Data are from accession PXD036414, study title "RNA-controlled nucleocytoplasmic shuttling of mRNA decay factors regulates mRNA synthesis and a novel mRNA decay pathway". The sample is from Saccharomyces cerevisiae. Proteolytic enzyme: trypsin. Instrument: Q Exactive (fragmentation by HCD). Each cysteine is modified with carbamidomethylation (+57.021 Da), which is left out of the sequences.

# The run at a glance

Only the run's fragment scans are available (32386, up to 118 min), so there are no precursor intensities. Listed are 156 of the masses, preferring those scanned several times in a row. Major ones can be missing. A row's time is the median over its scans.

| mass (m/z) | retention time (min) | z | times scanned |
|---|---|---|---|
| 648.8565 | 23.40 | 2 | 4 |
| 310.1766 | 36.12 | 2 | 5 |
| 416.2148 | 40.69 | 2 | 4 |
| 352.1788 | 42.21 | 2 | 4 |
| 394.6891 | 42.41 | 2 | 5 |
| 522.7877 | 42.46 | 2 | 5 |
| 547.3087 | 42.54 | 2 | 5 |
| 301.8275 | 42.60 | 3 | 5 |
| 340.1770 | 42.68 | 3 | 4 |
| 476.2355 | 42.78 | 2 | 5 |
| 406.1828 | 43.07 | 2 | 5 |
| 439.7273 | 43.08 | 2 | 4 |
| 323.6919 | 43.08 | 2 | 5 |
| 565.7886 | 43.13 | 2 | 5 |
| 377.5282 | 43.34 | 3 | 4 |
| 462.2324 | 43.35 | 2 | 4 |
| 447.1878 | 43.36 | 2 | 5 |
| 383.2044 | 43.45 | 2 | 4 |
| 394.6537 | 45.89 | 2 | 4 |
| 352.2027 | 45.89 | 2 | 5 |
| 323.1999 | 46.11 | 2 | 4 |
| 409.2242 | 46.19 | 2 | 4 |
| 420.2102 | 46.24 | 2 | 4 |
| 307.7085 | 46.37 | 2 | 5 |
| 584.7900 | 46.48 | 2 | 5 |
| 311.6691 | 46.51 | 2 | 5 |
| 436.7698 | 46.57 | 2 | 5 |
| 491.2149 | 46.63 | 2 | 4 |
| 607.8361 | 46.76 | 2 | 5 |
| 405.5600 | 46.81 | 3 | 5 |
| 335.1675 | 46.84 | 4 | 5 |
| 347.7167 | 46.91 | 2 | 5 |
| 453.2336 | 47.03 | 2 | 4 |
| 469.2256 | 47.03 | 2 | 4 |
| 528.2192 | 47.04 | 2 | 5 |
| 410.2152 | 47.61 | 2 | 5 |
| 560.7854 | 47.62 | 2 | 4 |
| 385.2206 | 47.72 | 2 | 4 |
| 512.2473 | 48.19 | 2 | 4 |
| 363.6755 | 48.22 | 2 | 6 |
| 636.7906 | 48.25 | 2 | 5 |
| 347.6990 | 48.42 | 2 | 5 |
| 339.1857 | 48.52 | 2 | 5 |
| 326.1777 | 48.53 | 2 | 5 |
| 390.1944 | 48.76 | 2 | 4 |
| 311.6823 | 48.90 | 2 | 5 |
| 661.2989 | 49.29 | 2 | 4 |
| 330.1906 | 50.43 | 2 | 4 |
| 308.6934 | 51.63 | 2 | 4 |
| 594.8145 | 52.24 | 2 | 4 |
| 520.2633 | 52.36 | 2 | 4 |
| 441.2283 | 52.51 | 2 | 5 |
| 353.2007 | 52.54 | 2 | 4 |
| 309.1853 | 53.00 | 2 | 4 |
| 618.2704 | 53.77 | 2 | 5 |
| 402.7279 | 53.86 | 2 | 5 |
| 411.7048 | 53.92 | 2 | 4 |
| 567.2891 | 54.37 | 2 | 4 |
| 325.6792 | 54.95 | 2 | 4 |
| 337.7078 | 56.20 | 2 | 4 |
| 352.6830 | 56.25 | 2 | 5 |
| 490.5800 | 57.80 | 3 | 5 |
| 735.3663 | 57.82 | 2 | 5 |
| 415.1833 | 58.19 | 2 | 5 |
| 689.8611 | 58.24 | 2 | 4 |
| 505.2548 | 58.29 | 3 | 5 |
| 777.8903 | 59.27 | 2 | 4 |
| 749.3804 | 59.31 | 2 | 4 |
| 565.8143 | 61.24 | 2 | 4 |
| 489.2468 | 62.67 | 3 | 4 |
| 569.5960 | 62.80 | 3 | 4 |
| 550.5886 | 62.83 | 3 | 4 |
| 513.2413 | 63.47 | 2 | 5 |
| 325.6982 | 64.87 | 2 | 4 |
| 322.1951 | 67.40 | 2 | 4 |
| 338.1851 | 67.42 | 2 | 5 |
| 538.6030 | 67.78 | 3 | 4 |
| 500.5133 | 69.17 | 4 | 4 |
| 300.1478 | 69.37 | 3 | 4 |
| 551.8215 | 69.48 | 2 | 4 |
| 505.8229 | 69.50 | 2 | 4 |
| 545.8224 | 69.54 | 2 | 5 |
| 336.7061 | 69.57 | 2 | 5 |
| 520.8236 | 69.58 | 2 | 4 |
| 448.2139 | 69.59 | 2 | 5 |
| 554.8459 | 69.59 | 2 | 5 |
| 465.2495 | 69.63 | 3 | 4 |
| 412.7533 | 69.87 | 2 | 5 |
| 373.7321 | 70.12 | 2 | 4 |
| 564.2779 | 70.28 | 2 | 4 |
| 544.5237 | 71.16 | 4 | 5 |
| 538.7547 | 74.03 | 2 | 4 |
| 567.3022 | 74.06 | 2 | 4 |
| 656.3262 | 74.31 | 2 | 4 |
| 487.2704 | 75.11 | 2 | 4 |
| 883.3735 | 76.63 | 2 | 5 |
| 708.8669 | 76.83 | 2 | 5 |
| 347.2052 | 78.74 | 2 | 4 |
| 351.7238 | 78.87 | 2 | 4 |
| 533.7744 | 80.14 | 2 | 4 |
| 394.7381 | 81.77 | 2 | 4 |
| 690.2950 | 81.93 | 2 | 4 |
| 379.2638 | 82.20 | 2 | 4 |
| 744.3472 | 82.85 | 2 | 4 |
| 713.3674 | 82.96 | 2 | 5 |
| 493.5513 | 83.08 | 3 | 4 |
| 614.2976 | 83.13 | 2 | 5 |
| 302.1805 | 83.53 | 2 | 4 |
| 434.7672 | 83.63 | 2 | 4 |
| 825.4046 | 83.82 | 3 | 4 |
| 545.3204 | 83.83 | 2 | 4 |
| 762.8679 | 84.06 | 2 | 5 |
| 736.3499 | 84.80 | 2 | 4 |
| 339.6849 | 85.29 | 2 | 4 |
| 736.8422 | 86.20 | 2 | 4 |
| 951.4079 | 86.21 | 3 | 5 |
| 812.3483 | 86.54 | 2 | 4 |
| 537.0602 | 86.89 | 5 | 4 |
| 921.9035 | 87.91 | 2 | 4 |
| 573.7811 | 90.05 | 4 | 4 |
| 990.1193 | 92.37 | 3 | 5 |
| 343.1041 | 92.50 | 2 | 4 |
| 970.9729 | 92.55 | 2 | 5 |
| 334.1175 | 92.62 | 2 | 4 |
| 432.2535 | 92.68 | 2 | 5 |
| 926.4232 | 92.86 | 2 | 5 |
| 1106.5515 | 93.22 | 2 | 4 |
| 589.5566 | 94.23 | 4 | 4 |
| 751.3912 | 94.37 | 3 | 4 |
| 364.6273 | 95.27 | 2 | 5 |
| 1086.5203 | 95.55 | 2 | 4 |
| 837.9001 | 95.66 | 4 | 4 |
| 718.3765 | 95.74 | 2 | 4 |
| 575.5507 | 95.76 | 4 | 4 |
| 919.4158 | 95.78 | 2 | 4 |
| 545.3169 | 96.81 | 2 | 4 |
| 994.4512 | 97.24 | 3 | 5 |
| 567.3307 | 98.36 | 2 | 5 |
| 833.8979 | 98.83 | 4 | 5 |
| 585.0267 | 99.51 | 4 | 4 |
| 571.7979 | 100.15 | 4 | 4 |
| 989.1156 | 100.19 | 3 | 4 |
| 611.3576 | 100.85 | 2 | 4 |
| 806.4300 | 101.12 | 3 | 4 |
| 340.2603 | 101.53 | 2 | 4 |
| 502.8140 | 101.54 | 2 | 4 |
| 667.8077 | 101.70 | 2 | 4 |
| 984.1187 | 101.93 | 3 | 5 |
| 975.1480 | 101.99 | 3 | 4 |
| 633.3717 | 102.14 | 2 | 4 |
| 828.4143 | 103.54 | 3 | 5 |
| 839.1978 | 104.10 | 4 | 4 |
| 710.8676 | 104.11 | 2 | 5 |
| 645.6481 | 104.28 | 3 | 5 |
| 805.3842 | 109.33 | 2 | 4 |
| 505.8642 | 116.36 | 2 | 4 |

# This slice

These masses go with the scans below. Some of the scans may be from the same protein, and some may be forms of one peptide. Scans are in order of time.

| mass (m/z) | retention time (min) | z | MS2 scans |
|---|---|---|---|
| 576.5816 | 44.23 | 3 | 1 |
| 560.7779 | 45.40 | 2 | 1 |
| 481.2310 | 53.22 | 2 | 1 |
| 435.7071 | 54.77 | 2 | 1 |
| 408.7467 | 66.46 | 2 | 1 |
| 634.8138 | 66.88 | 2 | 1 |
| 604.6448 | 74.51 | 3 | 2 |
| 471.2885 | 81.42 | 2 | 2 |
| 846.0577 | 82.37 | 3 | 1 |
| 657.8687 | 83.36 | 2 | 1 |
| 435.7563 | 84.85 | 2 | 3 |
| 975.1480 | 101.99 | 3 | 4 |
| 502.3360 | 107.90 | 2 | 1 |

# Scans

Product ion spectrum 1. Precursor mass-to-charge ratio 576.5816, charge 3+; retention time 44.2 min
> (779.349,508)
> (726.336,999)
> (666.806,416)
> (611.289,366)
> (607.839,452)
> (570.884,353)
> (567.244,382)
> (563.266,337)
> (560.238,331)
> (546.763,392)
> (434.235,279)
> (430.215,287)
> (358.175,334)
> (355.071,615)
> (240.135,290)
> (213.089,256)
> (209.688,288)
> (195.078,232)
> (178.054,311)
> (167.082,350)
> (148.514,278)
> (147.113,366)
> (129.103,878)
Ions assigned: 147.113 (y1+ +K); 434.235 (y4+ +TAD); 563.266 (y5+ +E); 779.349 (y7+ +SE); 546.763 (y10++ +KGQ); 611.289 (y11++ +E); 726.336 (y13++ +TE); 129.103 (y1-H2O+); 666.806 (y12-H2O++); 213.089 (b2-CH4SO+)
Peptide matches:
  EM[Oxidation]TEEKGQSEETADK (90%)
Source protein: Histidine--tRNA ligase, mitochondrial (HTS1, P07263)

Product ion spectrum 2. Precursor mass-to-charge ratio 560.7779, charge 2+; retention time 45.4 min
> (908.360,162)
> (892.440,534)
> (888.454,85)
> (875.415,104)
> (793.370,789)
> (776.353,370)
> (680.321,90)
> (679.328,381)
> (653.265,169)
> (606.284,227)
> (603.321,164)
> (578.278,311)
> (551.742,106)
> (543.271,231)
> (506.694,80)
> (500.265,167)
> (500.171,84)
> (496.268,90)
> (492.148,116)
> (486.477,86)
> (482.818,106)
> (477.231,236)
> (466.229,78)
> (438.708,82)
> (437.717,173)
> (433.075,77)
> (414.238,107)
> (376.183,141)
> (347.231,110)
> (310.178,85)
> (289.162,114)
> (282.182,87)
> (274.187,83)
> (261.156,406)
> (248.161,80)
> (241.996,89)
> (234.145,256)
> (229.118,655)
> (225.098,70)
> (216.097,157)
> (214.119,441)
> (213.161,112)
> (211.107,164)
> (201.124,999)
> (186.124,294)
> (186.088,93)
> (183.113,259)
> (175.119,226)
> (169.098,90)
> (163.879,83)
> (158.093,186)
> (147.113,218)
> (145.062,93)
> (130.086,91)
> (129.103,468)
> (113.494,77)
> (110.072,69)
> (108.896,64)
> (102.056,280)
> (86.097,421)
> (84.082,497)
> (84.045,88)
Ions assigned: 147.113 (y1+ +K); 261.156 (y2+ +N); 376.183 (y3+ +D); 477.231 (y4+ +T); 578.278 (y5+ +T); 679.328 (y6+ +T); 793.370 (y7+ +N); 892.440 (y8+ +V); 229.118 (b2+ +EV); 129.103 (y1-H2O+); 130.086 (y1-NH3+); 875.415 (y8-NH3+); 437.717 (y8-H2O++); 211.107 (b2-H2O+); 310.178 (b3-H2O+); 102.056 (a1+); 201.124 (a2+); 186.124 (VN-CO internal); 214.119 (VN internal); 216.097 (NT internal); 414.238 (VVNT internal); 84.045 (immonium E-H2O); 84.082 (immonium K-NH3)
Peptide matches:
  EVVNTTTDNK (99%)
Source protein: Periodic tryptophan protein 2 (PWP2, P25635)

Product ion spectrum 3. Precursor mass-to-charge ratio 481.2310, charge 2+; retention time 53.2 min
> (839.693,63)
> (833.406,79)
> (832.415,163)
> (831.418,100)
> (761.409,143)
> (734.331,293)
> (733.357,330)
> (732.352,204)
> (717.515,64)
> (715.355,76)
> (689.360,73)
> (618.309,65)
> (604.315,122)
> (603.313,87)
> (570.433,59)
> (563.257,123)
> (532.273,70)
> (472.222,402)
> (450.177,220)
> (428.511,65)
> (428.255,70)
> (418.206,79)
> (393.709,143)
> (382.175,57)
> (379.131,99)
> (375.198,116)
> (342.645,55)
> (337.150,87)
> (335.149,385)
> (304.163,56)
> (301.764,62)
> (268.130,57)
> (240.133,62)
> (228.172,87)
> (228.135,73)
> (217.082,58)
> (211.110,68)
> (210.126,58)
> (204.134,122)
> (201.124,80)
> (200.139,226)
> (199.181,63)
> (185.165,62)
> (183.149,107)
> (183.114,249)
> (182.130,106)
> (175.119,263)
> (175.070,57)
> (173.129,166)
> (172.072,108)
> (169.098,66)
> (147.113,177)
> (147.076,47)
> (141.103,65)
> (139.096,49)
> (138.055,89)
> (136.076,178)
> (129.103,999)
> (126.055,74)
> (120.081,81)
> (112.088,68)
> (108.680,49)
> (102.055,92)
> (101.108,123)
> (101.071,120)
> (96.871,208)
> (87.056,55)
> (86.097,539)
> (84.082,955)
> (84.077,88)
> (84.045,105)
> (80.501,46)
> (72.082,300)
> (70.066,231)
Ions assigned: 175.119 (y1+ +R); 335.149 (y2+ +C); 450.177 (y3+ +D); 563.257 (y4+ +I); 734.331 (y6+ +GN); 833.406 (y7+ +V); 228.135 (b2+ +QV); 210.126 (b2-H2O+); 211.110 (b2-NH3+); 268.130 (b3-NH3+); 382.175 (b4-NH3+); 101.071 (a1+); 200.139 (a2+); 472.222 (parent-H2O++); 72.082 (immonium V); 84.045 (immonium Q-NH3); 86.097 (immonium L/I); 87.056 (immonium N); 112.088 (immonium R-NH3)
Peptide matches:
  QVGNIDCR (99%)
Source protein: Periodic tryptophan protein 2 (PWP2, P25635)
Probable second peptide in the scan: KVELDAER/2 at m/z 480.26, with 228.172 (b2+); 304.163 (y2+); 375.198 (y3+); 603.313 (y5+); 732.352 (y6+); 831.418 (y7+)

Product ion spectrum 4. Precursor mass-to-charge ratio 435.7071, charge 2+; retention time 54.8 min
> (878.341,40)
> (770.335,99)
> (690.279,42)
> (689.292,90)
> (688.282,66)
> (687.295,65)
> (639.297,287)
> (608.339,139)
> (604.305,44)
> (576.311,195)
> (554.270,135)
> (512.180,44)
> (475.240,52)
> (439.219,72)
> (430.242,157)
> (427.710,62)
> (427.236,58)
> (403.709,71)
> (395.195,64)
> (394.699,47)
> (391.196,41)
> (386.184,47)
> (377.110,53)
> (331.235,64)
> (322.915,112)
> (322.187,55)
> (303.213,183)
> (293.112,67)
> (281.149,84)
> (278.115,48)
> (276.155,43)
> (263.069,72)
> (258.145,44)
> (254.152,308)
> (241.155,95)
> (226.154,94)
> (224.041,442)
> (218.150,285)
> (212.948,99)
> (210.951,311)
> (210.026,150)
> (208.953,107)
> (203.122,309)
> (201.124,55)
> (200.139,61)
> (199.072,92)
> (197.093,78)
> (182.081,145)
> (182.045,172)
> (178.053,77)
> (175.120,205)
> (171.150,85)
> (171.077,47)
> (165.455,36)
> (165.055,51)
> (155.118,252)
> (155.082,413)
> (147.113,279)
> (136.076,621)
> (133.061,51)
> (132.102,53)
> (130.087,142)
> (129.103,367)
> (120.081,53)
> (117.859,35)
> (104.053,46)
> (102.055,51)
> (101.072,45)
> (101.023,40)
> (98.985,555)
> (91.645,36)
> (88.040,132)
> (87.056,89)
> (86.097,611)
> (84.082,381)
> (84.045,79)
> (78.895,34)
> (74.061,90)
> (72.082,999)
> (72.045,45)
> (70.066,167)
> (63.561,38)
Ions assigned: 147.113 (y1+ +K); 218.150 (y2+ +A); 331.235 (y3+ +I); 608.339 (y5+ +NY); 263.069 (b2+ +DM[Oxidation]); 377.110 (b3+ +N); 129.103 (y1-H2O+); 130.087 (y1-NH3+); 200.139 (y2-H2O+); 201.124 (y2-NH3+); 199.072 (b2-CH4SO+); 88.040 (a1+); 403.709 (parent-CH4SO++); 391.196 (NYI internal); 84.082 (immonium K-NH3); 86.097 (immonium L/I); 87.056 (immonium N); 104.053 (immonium M); 136.076 (immonium Y)
Peptide matches:
  DM[Oxidation]NYIAK (99%)
Source protein: Homocitrate synthase, mitochondrial (LYS21, Q12122) (or a close relative)

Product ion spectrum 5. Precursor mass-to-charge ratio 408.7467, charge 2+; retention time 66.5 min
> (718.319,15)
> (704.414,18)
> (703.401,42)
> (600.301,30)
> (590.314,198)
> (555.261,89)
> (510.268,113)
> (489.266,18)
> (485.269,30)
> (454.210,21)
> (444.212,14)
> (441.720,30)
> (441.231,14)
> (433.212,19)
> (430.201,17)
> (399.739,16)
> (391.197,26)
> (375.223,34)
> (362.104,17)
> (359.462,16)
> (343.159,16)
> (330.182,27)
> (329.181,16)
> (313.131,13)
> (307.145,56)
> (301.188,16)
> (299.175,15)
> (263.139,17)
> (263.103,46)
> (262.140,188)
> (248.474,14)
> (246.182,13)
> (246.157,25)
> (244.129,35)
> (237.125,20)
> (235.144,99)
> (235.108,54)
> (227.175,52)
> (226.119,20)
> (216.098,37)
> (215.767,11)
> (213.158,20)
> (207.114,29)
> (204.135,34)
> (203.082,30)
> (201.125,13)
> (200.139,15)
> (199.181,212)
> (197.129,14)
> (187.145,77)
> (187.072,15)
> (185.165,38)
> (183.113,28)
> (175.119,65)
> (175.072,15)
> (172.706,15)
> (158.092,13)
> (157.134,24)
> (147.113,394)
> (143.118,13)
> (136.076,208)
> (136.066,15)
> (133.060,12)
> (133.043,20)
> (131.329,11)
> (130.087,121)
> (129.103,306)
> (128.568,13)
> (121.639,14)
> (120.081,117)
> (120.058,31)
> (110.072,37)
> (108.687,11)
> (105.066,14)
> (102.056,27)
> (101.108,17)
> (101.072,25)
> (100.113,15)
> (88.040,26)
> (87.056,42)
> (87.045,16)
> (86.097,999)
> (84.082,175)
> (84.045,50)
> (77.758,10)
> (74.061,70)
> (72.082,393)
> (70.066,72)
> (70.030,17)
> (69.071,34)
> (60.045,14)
Ions assigned: 147.113 (y1+ +K); 262.140 (y2+ +D); 375.223 (y3+ +L); 489.266 (y4+ +N); 590.314 (y5+ +T); 703.401 (y6+ +L); 227.175 (b2+ +LL); 129.103 (y1-H2O+); 130.087 (y1-NH3+); 244.129 (y2-H2O+); 199.181 (a2+); 399.739 (parent-H2O++); 216.098 (TN internal); 329.181 (LTN internal); 343.159 (NLD internal); 444.212 (TNLD internal); 74.061 (immonium T); 84.082 (immonium K-NH3); 86.097 (immonium L/I); 87.056 (immonium N); 88.040 (immonium D); 101.108 (immonium K)
Peptide matches:
  LLTNLDK (99%)
Source protein: Homocitrate dehydratase, mitochondrial (ACO2, P39533)

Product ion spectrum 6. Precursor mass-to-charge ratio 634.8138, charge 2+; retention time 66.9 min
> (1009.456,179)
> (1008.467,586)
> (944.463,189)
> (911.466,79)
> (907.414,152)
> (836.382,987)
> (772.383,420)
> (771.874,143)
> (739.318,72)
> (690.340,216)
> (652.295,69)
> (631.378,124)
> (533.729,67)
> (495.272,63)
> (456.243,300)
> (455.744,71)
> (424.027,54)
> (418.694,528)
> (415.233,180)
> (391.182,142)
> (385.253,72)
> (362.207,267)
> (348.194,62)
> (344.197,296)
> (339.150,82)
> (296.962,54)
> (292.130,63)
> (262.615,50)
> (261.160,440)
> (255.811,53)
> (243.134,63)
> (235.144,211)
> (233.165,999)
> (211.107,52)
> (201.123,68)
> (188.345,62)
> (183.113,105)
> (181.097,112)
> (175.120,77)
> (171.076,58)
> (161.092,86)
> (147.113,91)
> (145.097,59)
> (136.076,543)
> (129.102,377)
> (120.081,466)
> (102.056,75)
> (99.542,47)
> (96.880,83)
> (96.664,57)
Ions assigned: 147.113 (y1+ +K); 652.295 (y6+); 836.382 (y8+ +PS); 418.694 (y8++); 907.414 (y9+ +A); 1008.467 (y10+ +T); 261.160 (b2+ +FI); 362.207 (b3+ +T); 129.102 (y1-H2O+); 772.383 (y8-CH4SO+); 944.463 (y10-CH4SO+); 344.197 (b3-H2O+); 415.233 (b4-H2O+); 233.165 (a2+); 120.081 (immonium F)
Peptide matches:
  FITAPSGSVM[Oxidation]DK (99%)
Source protein: Bifunctional purine biosynthesis protein ADE16 (ADE16, P54113)

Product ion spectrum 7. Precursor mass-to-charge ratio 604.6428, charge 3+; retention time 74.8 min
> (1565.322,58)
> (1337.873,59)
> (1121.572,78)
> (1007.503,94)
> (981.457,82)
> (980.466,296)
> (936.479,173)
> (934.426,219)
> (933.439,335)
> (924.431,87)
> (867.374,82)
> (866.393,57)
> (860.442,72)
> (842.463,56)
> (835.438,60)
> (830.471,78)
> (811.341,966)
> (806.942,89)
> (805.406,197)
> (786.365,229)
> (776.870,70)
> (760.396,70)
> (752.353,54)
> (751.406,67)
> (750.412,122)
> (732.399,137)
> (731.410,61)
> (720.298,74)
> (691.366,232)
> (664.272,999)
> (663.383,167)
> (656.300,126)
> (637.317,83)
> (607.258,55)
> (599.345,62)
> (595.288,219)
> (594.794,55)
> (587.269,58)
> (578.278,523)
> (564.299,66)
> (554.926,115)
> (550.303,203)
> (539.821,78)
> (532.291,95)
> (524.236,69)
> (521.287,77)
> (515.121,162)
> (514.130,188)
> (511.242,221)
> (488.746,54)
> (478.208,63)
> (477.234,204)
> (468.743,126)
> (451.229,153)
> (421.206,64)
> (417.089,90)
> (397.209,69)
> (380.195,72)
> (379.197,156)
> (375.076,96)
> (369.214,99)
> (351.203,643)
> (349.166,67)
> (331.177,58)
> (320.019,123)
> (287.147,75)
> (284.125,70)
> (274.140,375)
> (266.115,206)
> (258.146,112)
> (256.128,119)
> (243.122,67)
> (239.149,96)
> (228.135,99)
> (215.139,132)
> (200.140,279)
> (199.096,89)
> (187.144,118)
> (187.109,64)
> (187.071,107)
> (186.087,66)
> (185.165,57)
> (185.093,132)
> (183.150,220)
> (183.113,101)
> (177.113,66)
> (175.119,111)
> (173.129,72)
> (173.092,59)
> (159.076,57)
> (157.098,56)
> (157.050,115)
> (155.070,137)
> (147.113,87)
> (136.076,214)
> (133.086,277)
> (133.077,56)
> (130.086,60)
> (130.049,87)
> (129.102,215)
Ions assigned: 147.113 (y1+ +K); 477.234 (y4+ +SNE); 578.278 (y5+ +T); 691.366 (y6+ +I); 805.406 (y7+ +N); 380.195 (b3+ +EIH); 451.229 (b4+ +A); 550.303 (b5+ +V); 663.383 (b6+ +L); 750.412 (b7+ +S); 936.479 (b9+ +AD); 468.743 (b9++); 1007.503 (b10+ +A); 1121.572 (b11+ +N); 129.102 (y1-H2O+); 130.086 (y1-NH3+); 258.146 (y2-H2O+); 776.870 (y15-NH3++); 532.291 (b5-H2O+); 732.399 (b7-H2O+); 215.139 (a2+)
Peptide matches:
  EIHAVLSADANITSNEK (99%)
Source protein: Histidine--tRNA ligase, mitochondrial (HTS1, P07263)

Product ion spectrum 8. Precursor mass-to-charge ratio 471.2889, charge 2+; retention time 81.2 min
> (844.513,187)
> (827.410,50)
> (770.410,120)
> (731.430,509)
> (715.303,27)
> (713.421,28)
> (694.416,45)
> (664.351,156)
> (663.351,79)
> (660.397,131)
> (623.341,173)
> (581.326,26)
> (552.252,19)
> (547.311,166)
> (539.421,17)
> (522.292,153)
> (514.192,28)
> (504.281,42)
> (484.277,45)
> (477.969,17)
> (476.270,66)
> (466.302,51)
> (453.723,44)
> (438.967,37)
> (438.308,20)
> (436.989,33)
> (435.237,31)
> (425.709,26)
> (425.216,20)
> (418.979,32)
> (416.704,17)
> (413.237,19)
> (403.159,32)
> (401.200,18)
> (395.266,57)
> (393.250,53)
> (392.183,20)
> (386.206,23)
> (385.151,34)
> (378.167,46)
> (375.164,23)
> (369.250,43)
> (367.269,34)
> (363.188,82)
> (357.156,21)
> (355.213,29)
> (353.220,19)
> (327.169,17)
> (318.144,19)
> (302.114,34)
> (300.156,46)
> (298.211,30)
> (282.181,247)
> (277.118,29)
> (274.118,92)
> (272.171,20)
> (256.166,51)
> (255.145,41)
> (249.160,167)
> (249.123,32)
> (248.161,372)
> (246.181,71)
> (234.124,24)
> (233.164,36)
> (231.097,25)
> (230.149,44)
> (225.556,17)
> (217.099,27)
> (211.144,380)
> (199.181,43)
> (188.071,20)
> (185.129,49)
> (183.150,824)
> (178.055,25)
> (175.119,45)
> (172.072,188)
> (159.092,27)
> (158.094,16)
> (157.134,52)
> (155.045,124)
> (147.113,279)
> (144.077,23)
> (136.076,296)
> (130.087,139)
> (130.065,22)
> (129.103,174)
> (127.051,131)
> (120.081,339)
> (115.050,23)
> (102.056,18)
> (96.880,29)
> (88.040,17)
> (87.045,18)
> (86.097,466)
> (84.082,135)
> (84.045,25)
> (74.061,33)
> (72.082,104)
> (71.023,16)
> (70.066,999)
Ions assigned: none made
Peptide matches: no confident match

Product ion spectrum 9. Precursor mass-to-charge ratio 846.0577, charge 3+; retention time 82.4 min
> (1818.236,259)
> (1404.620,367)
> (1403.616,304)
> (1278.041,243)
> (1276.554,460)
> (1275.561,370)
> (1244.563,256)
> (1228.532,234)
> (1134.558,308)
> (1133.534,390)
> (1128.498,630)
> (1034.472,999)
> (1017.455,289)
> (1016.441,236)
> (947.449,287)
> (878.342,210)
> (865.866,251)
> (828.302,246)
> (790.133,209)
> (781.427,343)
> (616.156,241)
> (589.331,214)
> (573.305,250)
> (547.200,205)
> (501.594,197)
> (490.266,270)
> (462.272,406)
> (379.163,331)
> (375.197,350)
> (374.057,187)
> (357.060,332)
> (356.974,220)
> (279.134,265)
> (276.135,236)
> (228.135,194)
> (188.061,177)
Ions assigned: 375.197 (y3+ +NNK); 589.331 (y5+ +TI); 947.449 (y8+ +NED); 1034.472 (y9+ +S); 1133.534 (y10+ +V); 228.135 (b2+ +LN); 1128.498 (b10+); 1275.561 (b11+ +F); 1403.616 (b12+ +Q); 1017.455 (y9-NH3+); 1244.563 (y11-NH3+); 1016.441 (b18-NH3++); 276.135 (FQ internal); 1276.554 (b11+ M+1); 1404.620 (b12+ M+1)
Peptide matches:
  LNADVEHDYAFQVSNEDTINNK (90%)
Source protein: Glucose-signaling factor 2 (GSF2, Q04697)

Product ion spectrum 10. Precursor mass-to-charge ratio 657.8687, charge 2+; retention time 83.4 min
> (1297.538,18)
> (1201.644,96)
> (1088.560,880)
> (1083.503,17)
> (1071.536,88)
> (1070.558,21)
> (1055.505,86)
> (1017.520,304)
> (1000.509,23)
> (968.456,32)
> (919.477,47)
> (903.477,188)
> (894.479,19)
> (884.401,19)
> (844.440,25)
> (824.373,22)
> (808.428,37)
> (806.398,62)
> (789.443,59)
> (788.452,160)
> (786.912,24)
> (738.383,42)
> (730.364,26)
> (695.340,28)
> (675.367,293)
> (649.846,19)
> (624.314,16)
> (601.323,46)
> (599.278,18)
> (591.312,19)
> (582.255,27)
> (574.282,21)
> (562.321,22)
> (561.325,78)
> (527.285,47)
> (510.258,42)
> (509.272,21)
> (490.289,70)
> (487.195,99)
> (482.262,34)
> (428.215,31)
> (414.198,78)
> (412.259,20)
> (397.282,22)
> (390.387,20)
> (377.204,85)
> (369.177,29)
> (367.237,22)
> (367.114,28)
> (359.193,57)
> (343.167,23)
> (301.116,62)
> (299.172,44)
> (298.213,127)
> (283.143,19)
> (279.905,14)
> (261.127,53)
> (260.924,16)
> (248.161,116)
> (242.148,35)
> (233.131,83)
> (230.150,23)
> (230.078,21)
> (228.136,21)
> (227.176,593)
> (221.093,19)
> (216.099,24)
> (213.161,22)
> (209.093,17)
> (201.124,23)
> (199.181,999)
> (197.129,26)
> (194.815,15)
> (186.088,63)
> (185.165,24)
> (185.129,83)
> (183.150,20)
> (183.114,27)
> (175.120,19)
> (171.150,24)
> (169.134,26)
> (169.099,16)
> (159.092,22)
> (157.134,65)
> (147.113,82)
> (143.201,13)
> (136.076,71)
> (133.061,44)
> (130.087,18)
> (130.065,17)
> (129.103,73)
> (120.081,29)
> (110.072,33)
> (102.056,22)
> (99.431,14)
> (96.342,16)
Ions assigned: 147.113 (y1+ +K); 248.161 (y2+ +T); 377.204 (y3+ +E); 490.289 (y4+ +L); 561.325 (y5+ +A); 675.367 (y6+ +N); 788.452 (y7+ +I); 903.477 (y8+ +D); 1017.520 (y9+ +N); 1088.560 (y10+ +A); 1201.644 (y11+ +L); 601.323 (y11++); 227.176 (b2+ +IL); 298.213 (b3+ +A); 412.259 (b4+ +N); 527.285 (b5+ +D); 129.103 (y1-H2O+); 130.087 (y1-NH3+); 230.150 (y2-H2O+); 359.193 (y3-H2O+); 1070.558 (y10-H2O+); 1071.536 (y10-NH3+); 510.258 (b5-NH3+); 808.428 (b8-NH3+); 199.181 (a2+); 157.134 (LA-CO internal); 185.129 (LA internal); 186.088 (AN internal); 228.136 (IN internal); 230.078 (ND internal); 299.172 (LAN internal); 301.116 (AND internal); 414.198 (LAND internal); 428.215 (NALE internal); 102.056 (immonium E)
Peptide matches:
  ILANDINALETK (99%)
Source protein: Protein EMP47 (EMP47, P43555)

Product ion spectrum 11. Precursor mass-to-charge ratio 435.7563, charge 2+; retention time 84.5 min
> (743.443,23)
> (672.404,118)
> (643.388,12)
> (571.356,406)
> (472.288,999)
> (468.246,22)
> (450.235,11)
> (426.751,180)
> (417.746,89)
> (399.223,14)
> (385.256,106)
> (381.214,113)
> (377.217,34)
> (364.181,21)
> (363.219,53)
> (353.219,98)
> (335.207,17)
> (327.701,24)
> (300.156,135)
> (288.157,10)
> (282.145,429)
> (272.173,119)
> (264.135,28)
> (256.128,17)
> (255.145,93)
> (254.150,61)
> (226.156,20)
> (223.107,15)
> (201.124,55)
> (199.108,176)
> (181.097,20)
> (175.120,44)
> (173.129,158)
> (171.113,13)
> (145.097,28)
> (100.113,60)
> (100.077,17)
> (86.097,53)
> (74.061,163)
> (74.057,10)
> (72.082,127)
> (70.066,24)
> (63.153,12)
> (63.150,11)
Ions assigned: 175.120 (y1+ +R); 472.288 (y4+ +PSL); 672.404 (y6+ +LS); 199.108 (b2+ +TP); 399.223 (b4+ +LS); 327.701 (y6-H2O++); 181.097 (b2-H2O+); 381.214 (b4-H2O+); 74.061 (a1+); 171.113 (a2+); 426.751 (parent-H2O++); 173.129 (LS-CO internal); 201.124 (LS internal); 70.066 (immonium P); 86.097 (immonium L/I)
Peptide matches:
  TPLSPSLR (40%)
  anything else (60%)
Source protein: Uncharacterized protein (SCY_0015, A7A0A4), if the peptide is right

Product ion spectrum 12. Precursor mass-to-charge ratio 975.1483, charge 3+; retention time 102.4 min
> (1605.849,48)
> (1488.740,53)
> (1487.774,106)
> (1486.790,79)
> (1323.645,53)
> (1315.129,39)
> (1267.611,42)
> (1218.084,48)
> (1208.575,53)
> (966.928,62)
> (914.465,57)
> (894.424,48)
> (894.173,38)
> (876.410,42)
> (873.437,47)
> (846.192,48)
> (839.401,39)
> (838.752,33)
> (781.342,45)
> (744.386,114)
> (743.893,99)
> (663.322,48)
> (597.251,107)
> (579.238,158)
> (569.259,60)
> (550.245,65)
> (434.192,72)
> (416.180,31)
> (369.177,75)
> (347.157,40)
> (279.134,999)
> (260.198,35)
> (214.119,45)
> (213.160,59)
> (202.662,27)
Ions assigned: none made
Peptide matches: unassigned

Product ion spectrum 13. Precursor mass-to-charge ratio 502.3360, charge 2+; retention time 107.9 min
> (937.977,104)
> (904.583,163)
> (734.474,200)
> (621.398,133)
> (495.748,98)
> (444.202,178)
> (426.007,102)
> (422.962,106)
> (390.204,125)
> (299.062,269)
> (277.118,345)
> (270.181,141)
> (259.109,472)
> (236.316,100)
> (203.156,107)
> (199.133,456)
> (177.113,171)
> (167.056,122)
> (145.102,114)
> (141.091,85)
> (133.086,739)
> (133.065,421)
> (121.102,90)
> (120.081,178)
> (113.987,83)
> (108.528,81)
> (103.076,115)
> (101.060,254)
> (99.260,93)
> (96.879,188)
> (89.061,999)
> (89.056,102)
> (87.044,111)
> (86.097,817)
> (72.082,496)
Ions assigned: 621.398 (y5+); 734.474 (y6+ +I); 904.583 (y8+ +GI); 270.181 (b3+ +VGI); 72.082 (immonium V); 86.097 (immonium L/I); 120.081 (immonium F)
Peptide matches:
  VGIITLFLK (90%)
Source protein: Glucose-signaling factor 2 (GSF2, Q04697)

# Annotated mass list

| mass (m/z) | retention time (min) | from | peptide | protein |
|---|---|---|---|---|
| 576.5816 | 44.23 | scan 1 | EM[Oxidation]TEEKGQSEETADK | HTS1 |
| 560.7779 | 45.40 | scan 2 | EVVNTTTDNK | PWP2 |
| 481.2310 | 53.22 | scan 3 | QVGNIDCR | PWP2 |
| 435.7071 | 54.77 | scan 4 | DM[Oxidation]NYIAK | LYS21 (or a close relative) |
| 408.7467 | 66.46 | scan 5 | LLTNLDK | ACO2 |
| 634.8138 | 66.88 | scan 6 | FITAPSGSVM[Oxidation]DK | ADE16 |
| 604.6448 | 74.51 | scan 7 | EIHAVLSADANITSNEK | HTS1 |
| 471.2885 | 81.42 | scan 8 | unassigned | - |
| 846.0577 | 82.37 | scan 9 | LNADVEHDYAFQVSNEDTINNK | GSF2 |
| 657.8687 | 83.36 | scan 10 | ILANDINALETK | EMP47 |
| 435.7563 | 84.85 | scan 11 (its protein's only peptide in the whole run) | TPLSPSLR (only a guess) | Uncharacterized protein (A7A0A4), if the peptide is right (rests on one peptide) |
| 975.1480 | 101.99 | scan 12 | unassigned | - |
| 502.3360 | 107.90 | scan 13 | VGIITLFLK | GSF2 |

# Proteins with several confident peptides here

- Scans 1 and 7: 2 peptides of Histidine--tRNA ligase, mitochondrial (HTS1, P07263). These scans cover residues 251-265 and 278-294 of its 546 residues.
- Scans 2 and 3: 2 peptides of Periodic tryptophan protein 2 (PWP2, P25635). These scans cover residues 549-556 and 834-843 of its 923 residues.
- Scans 9 and 13: 2 peptides of Glucose-signaling factor 2 (GSF2, Q04697). These scans cover residues 7-28 and 191-199 of its 403 residues.